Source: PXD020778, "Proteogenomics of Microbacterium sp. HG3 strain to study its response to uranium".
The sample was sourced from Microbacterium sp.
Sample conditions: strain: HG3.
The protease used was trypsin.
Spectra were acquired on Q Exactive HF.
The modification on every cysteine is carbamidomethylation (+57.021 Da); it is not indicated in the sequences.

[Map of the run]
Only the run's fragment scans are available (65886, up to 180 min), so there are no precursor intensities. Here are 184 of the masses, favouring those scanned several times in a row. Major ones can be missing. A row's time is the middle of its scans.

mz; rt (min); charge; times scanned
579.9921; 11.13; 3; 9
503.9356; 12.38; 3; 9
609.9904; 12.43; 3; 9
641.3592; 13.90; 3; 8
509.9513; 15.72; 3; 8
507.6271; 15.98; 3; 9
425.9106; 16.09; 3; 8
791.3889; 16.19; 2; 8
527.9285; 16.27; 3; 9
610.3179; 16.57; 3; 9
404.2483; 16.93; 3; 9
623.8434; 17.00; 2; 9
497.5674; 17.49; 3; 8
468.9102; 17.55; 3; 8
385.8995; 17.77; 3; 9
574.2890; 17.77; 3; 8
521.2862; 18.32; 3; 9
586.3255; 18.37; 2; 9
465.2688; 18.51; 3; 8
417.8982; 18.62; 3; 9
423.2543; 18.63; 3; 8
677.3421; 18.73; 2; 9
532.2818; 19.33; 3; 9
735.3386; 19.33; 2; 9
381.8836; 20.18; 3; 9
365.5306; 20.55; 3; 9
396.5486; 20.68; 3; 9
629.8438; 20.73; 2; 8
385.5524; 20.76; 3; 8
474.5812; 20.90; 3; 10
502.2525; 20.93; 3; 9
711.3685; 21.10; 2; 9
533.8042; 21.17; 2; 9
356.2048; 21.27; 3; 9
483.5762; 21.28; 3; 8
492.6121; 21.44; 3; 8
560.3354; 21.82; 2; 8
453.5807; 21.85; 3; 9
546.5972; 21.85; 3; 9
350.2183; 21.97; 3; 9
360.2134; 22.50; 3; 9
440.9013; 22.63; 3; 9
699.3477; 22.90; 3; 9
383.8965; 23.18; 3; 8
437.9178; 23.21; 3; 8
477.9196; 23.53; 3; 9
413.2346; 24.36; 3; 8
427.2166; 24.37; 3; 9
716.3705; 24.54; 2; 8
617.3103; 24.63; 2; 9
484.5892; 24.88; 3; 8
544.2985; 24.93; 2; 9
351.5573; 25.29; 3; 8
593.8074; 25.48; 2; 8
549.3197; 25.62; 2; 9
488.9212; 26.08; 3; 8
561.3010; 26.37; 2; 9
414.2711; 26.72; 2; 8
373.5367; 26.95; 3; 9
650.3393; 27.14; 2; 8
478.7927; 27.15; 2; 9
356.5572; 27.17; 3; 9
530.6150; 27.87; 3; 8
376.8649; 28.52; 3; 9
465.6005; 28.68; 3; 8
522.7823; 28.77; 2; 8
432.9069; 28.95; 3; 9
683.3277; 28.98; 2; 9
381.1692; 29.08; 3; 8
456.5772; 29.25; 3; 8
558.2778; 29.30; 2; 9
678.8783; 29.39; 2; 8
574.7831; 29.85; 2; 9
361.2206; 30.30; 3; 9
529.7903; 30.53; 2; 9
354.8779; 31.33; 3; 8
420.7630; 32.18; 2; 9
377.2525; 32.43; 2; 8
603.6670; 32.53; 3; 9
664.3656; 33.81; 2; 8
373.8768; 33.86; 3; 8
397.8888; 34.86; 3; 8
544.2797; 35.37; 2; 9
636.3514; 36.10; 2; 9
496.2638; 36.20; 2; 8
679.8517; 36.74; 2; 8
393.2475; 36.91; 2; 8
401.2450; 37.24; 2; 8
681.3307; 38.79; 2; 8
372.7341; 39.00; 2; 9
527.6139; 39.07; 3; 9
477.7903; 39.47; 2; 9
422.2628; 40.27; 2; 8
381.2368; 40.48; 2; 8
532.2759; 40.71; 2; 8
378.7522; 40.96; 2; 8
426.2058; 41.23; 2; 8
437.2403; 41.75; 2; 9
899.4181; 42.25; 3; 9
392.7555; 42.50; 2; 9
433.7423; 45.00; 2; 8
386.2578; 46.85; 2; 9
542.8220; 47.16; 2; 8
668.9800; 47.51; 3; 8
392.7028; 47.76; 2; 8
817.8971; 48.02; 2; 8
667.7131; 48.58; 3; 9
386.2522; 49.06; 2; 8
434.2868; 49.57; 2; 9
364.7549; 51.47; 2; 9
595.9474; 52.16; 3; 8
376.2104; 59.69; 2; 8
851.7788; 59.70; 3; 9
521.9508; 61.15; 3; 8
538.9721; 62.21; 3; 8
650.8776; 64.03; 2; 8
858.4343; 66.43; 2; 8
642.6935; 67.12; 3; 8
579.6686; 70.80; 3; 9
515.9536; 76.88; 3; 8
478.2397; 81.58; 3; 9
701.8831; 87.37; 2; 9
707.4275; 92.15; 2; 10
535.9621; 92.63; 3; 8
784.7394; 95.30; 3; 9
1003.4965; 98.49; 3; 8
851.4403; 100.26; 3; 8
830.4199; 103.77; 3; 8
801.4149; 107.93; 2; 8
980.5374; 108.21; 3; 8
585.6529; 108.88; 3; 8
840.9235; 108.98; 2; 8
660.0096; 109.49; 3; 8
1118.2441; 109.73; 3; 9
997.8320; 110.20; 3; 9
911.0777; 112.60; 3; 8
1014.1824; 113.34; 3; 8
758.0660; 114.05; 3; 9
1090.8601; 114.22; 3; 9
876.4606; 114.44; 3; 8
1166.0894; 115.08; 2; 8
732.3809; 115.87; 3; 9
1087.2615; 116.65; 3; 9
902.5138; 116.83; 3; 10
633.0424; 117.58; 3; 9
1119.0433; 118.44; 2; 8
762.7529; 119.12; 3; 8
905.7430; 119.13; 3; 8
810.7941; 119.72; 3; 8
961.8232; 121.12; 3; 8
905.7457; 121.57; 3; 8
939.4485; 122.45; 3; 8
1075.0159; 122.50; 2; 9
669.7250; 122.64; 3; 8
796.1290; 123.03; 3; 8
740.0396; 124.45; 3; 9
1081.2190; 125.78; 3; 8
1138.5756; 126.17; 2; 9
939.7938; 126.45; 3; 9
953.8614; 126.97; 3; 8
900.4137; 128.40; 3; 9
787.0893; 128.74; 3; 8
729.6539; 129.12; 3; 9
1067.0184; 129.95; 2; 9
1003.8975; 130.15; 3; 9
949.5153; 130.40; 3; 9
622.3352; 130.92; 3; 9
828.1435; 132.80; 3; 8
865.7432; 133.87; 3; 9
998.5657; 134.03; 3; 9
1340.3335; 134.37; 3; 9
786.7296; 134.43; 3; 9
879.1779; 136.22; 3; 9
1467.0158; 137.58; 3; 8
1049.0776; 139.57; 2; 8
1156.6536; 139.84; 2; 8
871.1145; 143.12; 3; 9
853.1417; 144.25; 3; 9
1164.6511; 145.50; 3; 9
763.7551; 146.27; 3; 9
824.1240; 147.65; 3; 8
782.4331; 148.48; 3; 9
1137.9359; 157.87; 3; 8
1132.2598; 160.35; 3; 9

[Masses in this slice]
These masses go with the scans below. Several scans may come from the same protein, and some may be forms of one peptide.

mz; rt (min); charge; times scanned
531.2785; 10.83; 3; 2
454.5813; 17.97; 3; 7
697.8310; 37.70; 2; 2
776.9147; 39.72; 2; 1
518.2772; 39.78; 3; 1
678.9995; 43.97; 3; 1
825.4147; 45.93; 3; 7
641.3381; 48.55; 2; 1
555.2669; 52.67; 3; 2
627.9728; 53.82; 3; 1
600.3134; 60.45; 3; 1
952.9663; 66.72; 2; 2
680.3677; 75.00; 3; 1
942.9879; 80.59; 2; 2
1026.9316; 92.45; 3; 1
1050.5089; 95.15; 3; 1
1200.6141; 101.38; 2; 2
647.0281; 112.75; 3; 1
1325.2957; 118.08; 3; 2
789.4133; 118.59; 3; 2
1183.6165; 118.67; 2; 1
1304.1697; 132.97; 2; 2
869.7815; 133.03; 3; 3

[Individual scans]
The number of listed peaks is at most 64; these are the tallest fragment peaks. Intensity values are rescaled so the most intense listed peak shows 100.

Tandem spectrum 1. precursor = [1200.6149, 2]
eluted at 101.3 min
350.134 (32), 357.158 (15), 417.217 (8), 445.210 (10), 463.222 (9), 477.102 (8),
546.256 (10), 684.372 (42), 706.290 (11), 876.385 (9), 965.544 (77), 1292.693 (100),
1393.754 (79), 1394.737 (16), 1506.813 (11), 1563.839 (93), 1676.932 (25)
Ions assigned: {"350.134": "b3", "445.210": "b4-H2O", "463.222": "b4", "684.372": "y6", "706.290": "b6-H2O", "876.385": "b8-H2O", "965.544": "y9", "1292.693": "y12", "1393.754": "y13", "1506.813": "y14", "1563.839": "y15", "1676.932": "y16"}
Putative peptide: EGYICTIGITPTEPAIGFGYIK, fairly confident, 90%

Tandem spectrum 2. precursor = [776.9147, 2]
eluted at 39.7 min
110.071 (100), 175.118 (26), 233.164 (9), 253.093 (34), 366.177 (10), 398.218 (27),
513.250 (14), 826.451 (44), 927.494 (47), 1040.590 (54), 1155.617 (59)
Ions assigned: {"110.071": "Imm-H", "175.118": "y1", "233.164": "a2", "253.093": "internal HD", "366.177": "internal LHD", "398.218": "b3", "513.250": "b4", "826.451": "y8", "927.494": "y9", "1040.590": "y10", "1155.617": "y11"}
Putative peptide: FLHDLTGSGHSLLR, fairly confident, 90%

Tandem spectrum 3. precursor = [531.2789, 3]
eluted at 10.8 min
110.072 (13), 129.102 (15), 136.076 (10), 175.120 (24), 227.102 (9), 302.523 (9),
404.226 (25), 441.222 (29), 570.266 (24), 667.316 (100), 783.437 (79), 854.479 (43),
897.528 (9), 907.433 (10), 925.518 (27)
Ions assigned: {"110.072": "Imm-H", "175.120": "y1", "227.102": "internal PE", "441.222": "y3", "570.266": "y4", "667.316": "y5", "783.437": "b7", "854.479": "b8", "925.518": "b9"}
Putative peptide: VLRELGDAAPEHER, fairly confident, 90%

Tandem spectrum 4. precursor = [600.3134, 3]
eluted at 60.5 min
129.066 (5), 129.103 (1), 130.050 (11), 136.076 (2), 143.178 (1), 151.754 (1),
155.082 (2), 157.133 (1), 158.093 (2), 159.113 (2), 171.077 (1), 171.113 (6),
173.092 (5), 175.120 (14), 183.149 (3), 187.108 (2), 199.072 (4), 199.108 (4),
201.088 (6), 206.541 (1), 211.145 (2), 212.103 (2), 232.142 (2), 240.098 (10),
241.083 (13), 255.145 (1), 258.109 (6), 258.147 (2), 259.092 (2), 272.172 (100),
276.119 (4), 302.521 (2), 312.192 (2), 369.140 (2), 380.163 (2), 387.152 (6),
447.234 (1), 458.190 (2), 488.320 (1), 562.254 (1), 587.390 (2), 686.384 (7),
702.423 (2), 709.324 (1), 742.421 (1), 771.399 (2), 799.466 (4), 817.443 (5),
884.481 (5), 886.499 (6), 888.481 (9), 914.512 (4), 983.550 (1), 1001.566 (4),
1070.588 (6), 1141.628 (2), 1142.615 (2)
Ions assigned: {"130.050": "b1", "155.082": "internal TA-H2O", "158.093": "y1-NH3", "159.113": "internal SV-CO", "173.092": "internal TA", "175.120": "y1", "187.108": "internal SV", "240.098": "internal EQ-H2O", "241.083": "b2-H2O", "255.145": "y2-NH3", "258.109": "internal EQ", "258.147": "y4²⁺", "259.092": "b2", "272.172": "y2", "369.140": "b3-H2O", "387.152": "b3", "458.190": "b4", "742.421": "y6", "914.512": "y8"}
Putative peptide: [Acetyl]-SEQASVLQTALNKDPR, confident, 99%

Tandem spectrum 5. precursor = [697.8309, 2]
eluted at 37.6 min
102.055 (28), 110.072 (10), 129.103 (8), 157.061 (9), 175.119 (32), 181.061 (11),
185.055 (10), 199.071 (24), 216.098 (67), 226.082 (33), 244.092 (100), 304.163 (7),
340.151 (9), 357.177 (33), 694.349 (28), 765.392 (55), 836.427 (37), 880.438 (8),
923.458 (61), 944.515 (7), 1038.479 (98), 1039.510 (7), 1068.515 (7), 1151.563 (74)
Ions assigned: {"102.055": "Imm-E", "175.119": "y1", "216.098": "a2", "226.082": "b2-H2O", "244.092": "b2", "304.163": "y2", "340.151": "b3-NH3", "357.177": "b3", "694.349": "y5", "765.392": "y6", "836.427": "y7", "923.458": "y8", "1038.479": "y9", "1151.563": "y10"}
Putative peptide: NELDSAAYQVER, confident, 99%

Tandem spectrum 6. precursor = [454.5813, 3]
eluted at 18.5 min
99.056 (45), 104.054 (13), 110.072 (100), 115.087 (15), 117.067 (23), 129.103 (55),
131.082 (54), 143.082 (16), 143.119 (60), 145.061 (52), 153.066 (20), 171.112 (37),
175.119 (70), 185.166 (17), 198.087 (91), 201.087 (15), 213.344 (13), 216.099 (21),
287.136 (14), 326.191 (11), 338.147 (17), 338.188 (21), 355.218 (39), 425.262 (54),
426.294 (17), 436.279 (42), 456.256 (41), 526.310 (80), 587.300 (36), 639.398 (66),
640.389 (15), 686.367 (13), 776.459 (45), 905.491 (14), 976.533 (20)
Ions assigned: {"110.072": "Imm-H", "115.087": "internal AA-CO", "117.067": "a2", "143.082": "internal AA", "143.119": "internal AV-CO", "145.061": "b2", "171.112": "internal AV", "175.119": "y1", "198.087": "b3-H2O", "201.087": "internal AE", "216.099": "b3", "287.136": "b4", "338.147": "internal AEH", "425.262": "y3", "526.310": "y4", "639.398": "y5", "776.459": "y6", "905.491": "y7", "976.533": "y8"}
Putative peptide: GSAAVAEHLTHLR, confident, 99%

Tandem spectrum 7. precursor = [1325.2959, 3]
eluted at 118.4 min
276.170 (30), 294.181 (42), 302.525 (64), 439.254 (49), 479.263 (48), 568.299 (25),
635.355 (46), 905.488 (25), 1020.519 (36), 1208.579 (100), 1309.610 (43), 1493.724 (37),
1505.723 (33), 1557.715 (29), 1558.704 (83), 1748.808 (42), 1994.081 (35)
Ions assigned: -
Putative peptide: no peptide assigned

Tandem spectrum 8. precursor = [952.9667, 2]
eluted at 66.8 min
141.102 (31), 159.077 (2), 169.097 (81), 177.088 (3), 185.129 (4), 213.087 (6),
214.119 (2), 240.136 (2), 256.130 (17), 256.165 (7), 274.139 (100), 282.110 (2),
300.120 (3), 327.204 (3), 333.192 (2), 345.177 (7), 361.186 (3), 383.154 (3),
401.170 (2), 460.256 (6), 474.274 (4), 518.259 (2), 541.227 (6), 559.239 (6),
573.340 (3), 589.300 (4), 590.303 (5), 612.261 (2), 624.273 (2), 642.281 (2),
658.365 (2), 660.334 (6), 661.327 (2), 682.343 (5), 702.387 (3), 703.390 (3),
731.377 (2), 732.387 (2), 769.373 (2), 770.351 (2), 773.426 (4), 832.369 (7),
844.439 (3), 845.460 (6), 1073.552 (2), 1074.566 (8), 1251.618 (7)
Ions assigned: {"141.102": "internal AP-CO", "159.077": "y2-H2O", "169.097": "internal AP", "177.088": "y2", "185.129": "b2", "213.087": "internal PD", "214.119": "internal AAA", "240.136": "internal APA", "256.130": "y3-H2O", "256.165": "b3", "274.139": "y3", "282.110": "internal PDS-H2O", "300.120": "internal PDS", "327.204": "b4", "345.177": "y4", "361.186": "internal AAAF", "401.170": "internal TPDS", "474.274": "b5", "559.239": "internal PDSTSA", "573.340": "b6", "702.387": "b7", "773.426": "b8", "832.369": "y9", "1073.552": "b11"}
Putative peptide: IAAAFVEAAQTPDSTSAPAS, confident, 99%

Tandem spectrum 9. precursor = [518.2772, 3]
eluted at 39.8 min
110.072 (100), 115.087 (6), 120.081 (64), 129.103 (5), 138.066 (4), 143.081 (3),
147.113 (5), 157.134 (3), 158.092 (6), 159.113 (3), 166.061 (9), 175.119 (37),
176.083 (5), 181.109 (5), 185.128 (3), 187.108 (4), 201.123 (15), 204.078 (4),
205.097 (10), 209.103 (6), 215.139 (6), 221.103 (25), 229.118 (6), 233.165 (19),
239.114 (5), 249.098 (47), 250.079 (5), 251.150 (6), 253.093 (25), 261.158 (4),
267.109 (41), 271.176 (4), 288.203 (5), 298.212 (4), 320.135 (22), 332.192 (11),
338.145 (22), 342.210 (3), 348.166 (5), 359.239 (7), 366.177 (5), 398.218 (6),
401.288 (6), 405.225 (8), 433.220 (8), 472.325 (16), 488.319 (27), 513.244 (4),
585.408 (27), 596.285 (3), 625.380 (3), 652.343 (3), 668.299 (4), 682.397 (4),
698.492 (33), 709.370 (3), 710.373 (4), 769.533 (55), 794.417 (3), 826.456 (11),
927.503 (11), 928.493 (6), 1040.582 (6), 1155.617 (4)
Same neutral mass as scan 2, at another charge and at about the same time. The peaks in common include scan 2's b3, b4, y1, y8, y9, y10 and y11.
Ions assigned: {"110.072": "Imm-H", "120.081": "Imm-F", "158.092": "y1-NH3", "175.119": "y1", "233.165": "a2", "261.158": "b2", "271.176": "y2-NH3", "288.203": "y2", "366.177": "internal LHD", "398.218": "b3", "401.288": "y3", "488.319": "y4", "513.244": "b4", "625.380": "y5", "682.397": "y6", "709.370": "b6-H2O", "826.456": "y8", "927.503": "y9", "1040.582": "y10", "1155.617": "y11"}
Putative peptide: FLHDLTGSGHSLLR, confident, 99%

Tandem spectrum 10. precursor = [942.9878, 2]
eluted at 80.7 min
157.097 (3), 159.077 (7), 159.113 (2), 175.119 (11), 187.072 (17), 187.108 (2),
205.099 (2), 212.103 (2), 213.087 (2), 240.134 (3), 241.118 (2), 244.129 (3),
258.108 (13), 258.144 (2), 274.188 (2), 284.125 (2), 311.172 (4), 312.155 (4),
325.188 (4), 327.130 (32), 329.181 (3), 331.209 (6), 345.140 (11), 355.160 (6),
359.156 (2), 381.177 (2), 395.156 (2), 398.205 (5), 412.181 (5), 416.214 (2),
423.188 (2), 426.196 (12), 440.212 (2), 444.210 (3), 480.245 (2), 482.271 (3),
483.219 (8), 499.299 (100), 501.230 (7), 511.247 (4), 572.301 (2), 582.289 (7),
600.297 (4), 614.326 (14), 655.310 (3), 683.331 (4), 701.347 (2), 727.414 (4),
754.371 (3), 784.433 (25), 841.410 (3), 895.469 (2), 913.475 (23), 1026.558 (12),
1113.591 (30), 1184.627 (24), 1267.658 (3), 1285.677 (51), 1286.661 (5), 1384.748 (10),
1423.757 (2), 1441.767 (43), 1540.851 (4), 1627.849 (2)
Ions assigned: {"157.097": "internal VG", "159.077": "a2", "159.113": "internal SV-CO", "175.119": "y1", "187.072": "b2", "187.108": "internal SV", "213.087": "internal DP", "240.134": "internal ASV-H2O", "244.129": "internal SVG", "258.108": "b3", "258.144": "internal ASV", "274.188": "y2", "284.125": "internal DPA", "325.188": "internal PAGV", "327.130": "b4-H2O", "329.181": "internal AASV", "331.209": "y3", "345.140": "b4", "416.214": "a5", "426.196": "b5-H2O", "444.210": "b5", "482.271": "y5-NH3", "483.219": "b6-H2O", "499.299": "y5", "501.230": "b6", "572.301": "a7", "582.289": "b7-H2O", "600.297": "b7", "614.326": "y6", "683.331": "b8-H2O", "701.347": "b8", "727.414": "y7", "754.371": "b9-H2O", "784.433": "y8", "841.410": "b10-H2O", "895.469": "y9-H2O", "913.475": "y9", "1026.558": "y10", "1113.591": "y11", "1184.627": "y12", "1267.658": "y13-H2O", "1285.677": "y13", "1384.748": "y14", "1423.757": "y15-H2O", "1441.767": "y15"}
Putative peptide: DAASVGVTASLEGIDPAGVR, confident, 99%

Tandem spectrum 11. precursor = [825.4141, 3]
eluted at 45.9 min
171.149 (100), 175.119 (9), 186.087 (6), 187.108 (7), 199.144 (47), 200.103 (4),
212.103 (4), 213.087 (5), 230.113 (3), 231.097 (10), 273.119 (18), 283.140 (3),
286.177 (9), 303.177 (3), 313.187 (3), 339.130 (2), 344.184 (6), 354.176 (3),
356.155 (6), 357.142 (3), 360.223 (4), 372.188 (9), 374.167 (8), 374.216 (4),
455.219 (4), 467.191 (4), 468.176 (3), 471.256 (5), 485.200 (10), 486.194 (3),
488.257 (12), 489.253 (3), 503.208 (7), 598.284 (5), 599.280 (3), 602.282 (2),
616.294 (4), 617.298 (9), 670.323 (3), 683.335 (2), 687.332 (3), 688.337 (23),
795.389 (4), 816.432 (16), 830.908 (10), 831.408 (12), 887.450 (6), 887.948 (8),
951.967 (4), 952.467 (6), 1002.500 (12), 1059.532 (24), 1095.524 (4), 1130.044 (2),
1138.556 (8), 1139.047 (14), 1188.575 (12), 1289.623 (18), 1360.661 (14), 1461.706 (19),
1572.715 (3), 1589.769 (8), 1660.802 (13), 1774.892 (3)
Ions assigned: {"171.149": "a2", "175.119": "y1", "186.087": "internal GQ", "187.108": "internal VS", "199.144": "b2", "200.103": "internal AQ", "212.103": "internal QT-H2O", "213.087": "internal TE-H2O", "230.113": "internal QT", "231.097": "internal TE", "273.119": "internal SGQ", "286.177": "b3", "303.177": "y2", "313.187": "internal IAQ", "344.184": "internal TEI", "372.188": "internal VSGQ", "374.167": "internal SGQT", "374.216": "y3", "471.256": "b5", "488.257": "y4", "617.298": "y5", "670.323": "y6-H2O", "683.335": "b7-H2O", "688.337": "y6", "795.389": "y14²⁺", "816.432": "y7", "830.908": "y15²⁺", "831.408": "y15²⁺ iso1", "887.450": "y16²⁺", "887.948": "y16²⁺ iso1", "951.967": "y17²⁺", "952.467": "y17²⁺ iso1", "1059.532": "y9", "1130.044": "y21-NH3²⁺", "1138.556": "y21²⁺", "1188.575": "y10", "1289.623": "y11", "1360.661": "y12", "1461.706": "y13", "1589.769": "y14", "1660.802": "y15"}
Putative peptide: VVSGQTEIAQTATEGWKAENAQR, confident, 99%

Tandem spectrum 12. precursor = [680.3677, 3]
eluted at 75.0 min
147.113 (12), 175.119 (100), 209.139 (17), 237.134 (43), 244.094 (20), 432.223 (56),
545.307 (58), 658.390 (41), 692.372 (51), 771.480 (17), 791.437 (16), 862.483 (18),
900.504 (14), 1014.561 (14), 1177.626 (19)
Ions assigned: {"175.119": "y1", "209.139": "a2", "237.134": "b2", "244.094": "internal NE", "432.223": "y4", "545.307": "y5", "658.390": "y6", "692.372": "b7", "771.480": "y7", "791.437": "b8", "862.483": "b9", "900.504": "y8", "1014.561": "y9", "1177.626": "y10"}
Putative peptide: HVPSGTIVAYNELLIAADR, confident, 99%

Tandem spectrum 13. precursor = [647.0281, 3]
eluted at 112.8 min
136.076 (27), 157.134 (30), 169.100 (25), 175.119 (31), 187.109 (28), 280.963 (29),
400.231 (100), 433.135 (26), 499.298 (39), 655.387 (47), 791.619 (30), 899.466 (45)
Ions assigned: {"157.134": "a2", "175.119": "y1", "400.231": "y4", "499.298": "y5", "655.387": "y7", "899.466": "y9"}
Putative peptide: IAQWLTTLIDEGVVPAGR, fairly confident, 90%

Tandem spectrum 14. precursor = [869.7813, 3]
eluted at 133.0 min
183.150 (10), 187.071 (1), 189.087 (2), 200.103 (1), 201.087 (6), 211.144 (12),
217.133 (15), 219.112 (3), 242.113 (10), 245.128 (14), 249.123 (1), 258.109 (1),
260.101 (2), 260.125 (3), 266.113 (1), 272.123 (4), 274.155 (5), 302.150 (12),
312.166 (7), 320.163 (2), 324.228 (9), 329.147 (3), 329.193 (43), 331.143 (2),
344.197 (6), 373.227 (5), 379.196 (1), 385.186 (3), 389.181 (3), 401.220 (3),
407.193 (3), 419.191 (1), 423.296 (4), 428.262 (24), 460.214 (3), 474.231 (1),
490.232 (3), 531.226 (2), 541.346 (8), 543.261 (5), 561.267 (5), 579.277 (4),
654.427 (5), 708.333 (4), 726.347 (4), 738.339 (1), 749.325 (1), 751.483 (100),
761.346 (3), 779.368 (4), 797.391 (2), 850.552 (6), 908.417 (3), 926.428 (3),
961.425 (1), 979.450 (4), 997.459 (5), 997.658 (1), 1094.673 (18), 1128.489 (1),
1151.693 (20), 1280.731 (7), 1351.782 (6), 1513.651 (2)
Ions assigned: {"183.150": "internal PL-CO", "187.071": "internal EG", "189.087": "b2", "200.103": "internal QA", "201.087": "internal AE", "211.144": "internal PL", "217.133": "internal PF-CO", "219.112": "internal AF", "242.113": "b3-H2O", "245.128": "internal PF", "249.123": "internal FT", "258.109": "internal AEG", "260.125": "b3", "272.123": "internal AEA", "302.150": "internal GPF", "312.166": "y3-NH3", "320.163": "internal AFT", "324.228": "internal PLI", "329.147": "internal QAE", "329.193": "y3", "331.143": "internal AMQ", "344.197": "internal PFV", "379.196": "a4", "389.181": "b4-H2O", "401.220": "internal GPFV", "407.193": "b4", "419.191": "internal AFAE", "423.296": "internal VPLI", "428.262": "y4", "490.232": "b5-H2O", "541.346": "y5", "561.267": "b6-H2O", "579.277": "b6", "654.427": "y6", "708.333": "b7-H2O", "726.347": "b7", "751.483": "y7", "779.368": "b8-H2O", "797.391": "b8", "850.552": "y8", "908.417": "b9-H2O", "926.428": "b9", "979.450": "b10-H2O", "997.459": "b10", "1094.673": "y10", "1128.489": "b11", "1151.693": "y11", "1280.731": "y12", "1351.782": "y13", "1513.651": "b15"}
Putative peptide: TSAFTAFAEAMQAEGPFVPLIVPGR, confident, 99%

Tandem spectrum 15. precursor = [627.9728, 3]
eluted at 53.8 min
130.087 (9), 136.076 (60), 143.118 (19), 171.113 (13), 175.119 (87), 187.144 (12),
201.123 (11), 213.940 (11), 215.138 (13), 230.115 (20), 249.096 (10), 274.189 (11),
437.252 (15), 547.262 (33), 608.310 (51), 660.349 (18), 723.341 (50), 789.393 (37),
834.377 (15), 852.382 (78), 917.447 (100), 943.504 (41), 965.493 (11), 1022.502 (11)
Ions assigned: {"136.076": "Imm-Y", "143.118": "internal GL-CO", "171.113": "internal GL", "175.119": "y1", "274.189": "y2", "437.252": "y3", "547.262": "b4", "608.310": "y5", "660.349": "b5", "723.341": "y6", "789.393": "b6", "834.377": "y7-H2O", "852.382": "y7", "917.447": "b8", "1022.502": "y9"}
Putative peptide: NRFEIEAGLEDGNYVR, confident, 99%

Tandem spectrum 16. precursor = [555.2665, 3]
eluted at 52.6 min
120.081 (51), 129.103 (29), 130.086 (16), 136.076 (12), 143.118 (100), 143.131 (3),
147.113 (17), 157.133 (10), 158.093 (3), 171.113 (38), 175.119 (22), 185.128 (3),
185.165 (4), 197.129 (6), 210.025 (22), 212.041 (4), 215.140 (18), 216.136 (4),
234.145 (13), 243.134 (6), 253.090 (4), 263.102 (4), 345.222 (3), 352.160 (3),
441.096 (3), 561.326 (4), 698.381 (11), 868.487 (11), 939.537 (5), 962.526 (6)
Ions assigned: -
Putative peptide: no reliable match

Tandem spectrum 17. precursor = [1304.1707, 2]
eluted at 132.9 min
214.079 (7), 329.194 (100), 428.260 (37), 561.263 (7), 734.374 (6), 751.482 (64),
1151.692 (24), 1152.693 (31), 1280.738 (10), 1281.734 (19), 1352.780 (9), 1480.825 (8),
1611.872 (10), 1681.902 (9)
The same neutral mass as scan 14, at another charge and at about the same time. The peaks in common include that scan's y3, y4, y7, y11 and y12.
Ions assigned: {"329.194": "y3", "428.260": "y4", "561.263": "b6-H2O", "751.482": "y7", "1151.692": "y11", "1152.693": "y11 iso1", "1280.738": "y12", "1681.902": "y16"}
Putative peptide: TSAFTAFAEAMQAEGPFVPLIVPGR, fairly confident, 90%

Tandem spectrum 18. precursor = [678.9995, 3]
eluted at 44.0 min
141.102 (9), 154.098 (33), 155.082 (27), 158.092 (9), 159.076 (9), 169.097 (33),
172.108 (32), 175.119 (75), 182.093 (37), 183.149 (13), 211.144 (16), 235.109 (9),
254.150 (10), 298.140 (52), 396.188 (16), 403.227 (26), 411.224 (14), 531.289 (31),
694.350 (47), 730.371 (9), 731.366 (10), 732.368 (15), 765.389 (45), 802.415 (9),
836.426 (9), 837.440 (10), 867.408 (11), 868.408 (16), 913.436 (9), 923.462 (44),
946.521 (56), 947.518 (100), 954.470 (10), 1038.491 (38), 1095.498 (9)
Relative to scan 5, the neutral mass is about 640.33 Da heavier. Recurring here: scan 5's y1, y5, y6, y7, y8 and y9.
Ions assigned: {"158.092": "y1-NH3", "159.076": "internal SA", "172.108": "a2", "175.119": "y1", "182.093": "b2-H2O", "235.109": "internal AY", "396.188": "b4-H2O", "403.227": "y3", "531.289": "y4", "694.350": "y5", "765.389": "y6", "836.426": "y7", "867.408": "b8-NH3", "923.462": "y8", "1038.491": "y9", "1095.498": "b10-NH3"}
Putative peptide: QAVDARNELDSAAYQVER, fairly confident, 90%

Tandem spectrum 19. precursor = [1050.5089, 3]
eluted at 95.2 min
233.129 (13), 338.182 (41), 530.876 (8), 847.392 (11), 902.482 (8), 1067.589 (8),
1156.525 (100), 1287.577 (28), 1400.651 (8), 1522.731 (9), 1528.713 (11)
Ions assigned: {"338.182": "y2", "1156.525": "y9", "1287.577": "y10", "1400.651": "y11", "1522.731": "b13", "1528.713": "y12"}
Putative peptide: SIADGEFPKWDLYVQIMPYDEAKDYR, tentative, 60%; alternatively something unlisted, tentative, 40%

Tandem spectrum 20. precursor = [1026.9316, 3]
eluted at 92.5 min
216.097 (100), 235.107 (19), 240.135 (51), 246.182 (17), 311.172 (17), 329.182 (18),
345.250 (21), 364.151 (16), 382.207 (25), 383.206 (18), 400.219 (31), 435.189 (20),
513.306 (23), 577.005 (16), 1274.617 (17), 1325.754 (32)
Ions assigned: {"216.097": "b2", "246.182": "y2", "311.172": "b3-H2O", "329.182": "b3", "345.250": "y3", "382.207": "b4-H2O", "400.219": "b4", "513.306": "b5", "1325.754": "b12"}
Putative peptide: SQLALVKDVQKDPVHQIIEHIDLLVVK picked at isotope +1, fairly confident, 90%

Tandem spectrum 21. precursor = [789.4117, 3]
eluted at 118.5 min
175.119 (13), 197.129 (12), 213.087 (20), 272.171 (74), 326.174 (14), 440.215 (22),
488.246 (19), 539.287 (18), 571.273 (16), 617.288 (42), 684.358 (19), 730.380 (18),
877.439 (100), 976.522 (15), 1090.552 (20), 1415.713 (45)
Ions assigned: {"175.119": "y1", "213.087": "internal PD", "272.171": "y2", "326.174": "internal IPD", "440.215": "internal PDLN", "488.246": "y4", "571.273": "b6", "617.288": "y5", "684.358": "b7", "730.380": "y6", "877.439": "y7", "1090.552": "y9", "1415.713": "y12"}
Putative peptide: AAVEAELPGIPDLNVFLESEPR, confident, 99%

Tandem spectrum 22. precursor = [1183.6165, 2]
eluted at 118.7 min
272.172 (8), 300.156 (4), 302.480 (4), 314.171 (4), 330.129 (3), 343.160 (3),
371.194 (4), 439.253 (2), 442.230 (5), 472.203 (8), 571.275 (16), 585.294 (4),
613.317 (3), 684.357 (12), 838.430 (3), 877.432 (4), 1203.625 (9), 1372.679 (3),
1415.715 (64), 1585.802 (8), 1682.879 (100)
The same neutral mass as scan 21, in a different charge state and at about the same time. Shared peaks include scan 21's b6, b7, y2, y7 and y12.
Ions assigned: {"272.172": "y2", "300.156": "internal AVE", "314.171": "internal AEL", "330.129": "internal EAE", "343.160": "internal DLN", "371.194": "b4", "439.253": "internal IPDL", "442.230": "b5", "571.275": "b6", "684.357": "b7", "838.430": "b9", "877.432": "y7", "1203.625": "y10", "1415.715": "y12", "1585.802": "y14", "1682.879": "y15"}
Putative peptide: AAVEAELPGIPDLNVFLESEPR, fairly confident, 90%

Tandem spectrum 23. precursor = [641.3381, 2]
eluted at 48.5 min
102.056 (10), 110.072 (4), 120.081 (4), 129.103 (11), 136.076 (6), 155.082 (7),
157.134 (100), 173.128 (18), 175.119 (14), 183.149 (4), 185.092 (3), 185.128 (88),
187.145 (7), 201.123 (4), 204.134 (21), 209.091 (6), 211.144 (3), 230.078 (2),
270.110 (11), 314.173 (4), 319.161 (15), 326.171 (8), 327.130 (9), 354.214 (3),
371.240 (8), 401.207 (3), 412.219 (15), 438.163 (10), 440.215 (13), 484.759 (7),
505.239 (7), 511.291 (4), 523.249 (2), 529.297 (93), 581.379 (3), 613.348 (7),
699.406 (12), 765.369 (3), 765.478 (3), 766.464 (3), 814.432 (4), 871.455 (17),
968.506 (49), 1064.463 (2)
Ions assigned: {"102.056": "Imm-E", "129.103": "y1-H2O", "155.082": "internal PG", "157.134": "a2", "183.149": "internal IP-CO", "185.128": "b2", "204.134": "y2", "211.144": "internal IP", "230.078": "internal GDG", "270.110": "internal PGD", "314.173": "b3", "319.161": "y3", "326.171": "internal PLD", "327.130": "internal PGDG", "440.215": "internal PGDGI", "484.759": "y10²⁺", "511.291": "y5-H2O", "529.297": "y5", "699.406": "y7", "814.432": "y8", "871.455": "y9", "968.506": "y10"}
Putative peptide: ALEPGDGIPLDGK, confident, 99%

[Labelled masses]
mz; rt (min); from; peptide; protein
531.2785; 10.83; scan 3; VLRELGDAAPEHER; Chaperone protein DnaK (A0A4Y4B509)
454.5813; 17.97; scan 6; GSAAVAEHLTHLR; -
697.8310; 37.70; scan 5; NELDSAAYQVER; Chaperone protein DnaK (A0A4Y4B509)
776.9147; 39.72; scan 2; FLHDLTGSGHSLLR; Sugar phosphate nucleotidyltransferase (A0ACD4B9V6)
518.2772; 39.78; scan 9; FLHDLTGSGHSLLR; Sugar phosphate nucleotidyltransferase (A0ACD4B9V6)
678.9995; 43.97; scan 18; QAVDARNELDSAAYQVER; Chaperone protein DnaK (A0A4Y4B509)
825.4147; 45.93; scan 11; VVSGQTEIAQTATEGWKAENAQR; -
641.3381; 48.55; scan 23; ALEPGDGIPLDGK; -
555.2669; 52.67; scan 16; unknown; -
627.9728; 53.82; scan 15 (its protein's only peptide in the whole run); NRFEIEAGLEDGNYVR; Fe-S oxidoreductase (A0ACD4B1Z2) (rests on one peptide)
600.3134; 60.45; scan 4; [Acetyl]-SEQASVLQTALNKDPR; rplW
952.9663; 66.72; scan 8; IAAAFVEAAQTPDSTSAPAS; -
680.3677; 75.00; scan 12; HVPSGTIVAYNELLIAADR; -
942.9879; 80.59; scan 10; DAASVGVTASLEGIDPAGVR; -
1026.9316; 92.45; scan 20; SQLALVKDVQKDPVHQIIEHIDLLVVK picked at isotope +1; -
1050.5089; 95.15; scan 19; SIADGEFPKWDLYVQIMPYDEAKDYR (uncertain); -
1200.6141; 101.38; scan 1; EGYICTIGITPTEPAIGFGYIK; Sugar phosphate nucleotidyltransferase (A0ACD4B9V6)
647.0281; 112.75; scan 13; IAQWLTTLIDEGVVPAGR; -
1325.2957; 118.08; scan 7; unknown; -
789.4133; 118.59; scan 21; AAVEAELPGIPDLNVFLESEPR; Sugar phosphate nucleotidyltransferase (A0ACD4B9V6)
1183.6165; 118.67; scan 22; AAVEAELPGIPDLNVFLESEPR; Sugar phosphate nucleotidyltransferase (A0ACD4B9V6)
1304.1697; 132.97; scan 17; TSAFTAFAEAMQAEGPFVPLIVPGR; -
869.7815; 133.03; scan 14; TSAFTAFAEAMQAEGPFVPLIVPGR; -

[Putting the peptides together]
- Scans 1, 2, 9, 21 and 22: 3 peptides of Sugar phosphate nucleotidyltransferase (NMQ05_06225, A0ACD4B9V6, Microbacterium maritypicum). These scans cover residues 32-45, 70-91 and 141-162 of its 371 residues.
- Scans 3, 5 and 18: 3 peptides of Chaperone protein DnaK (dnaK_1, A0A4Y4B509, Microbacterium maritypicum). These scans cover residues 525-556 of its 621 residues.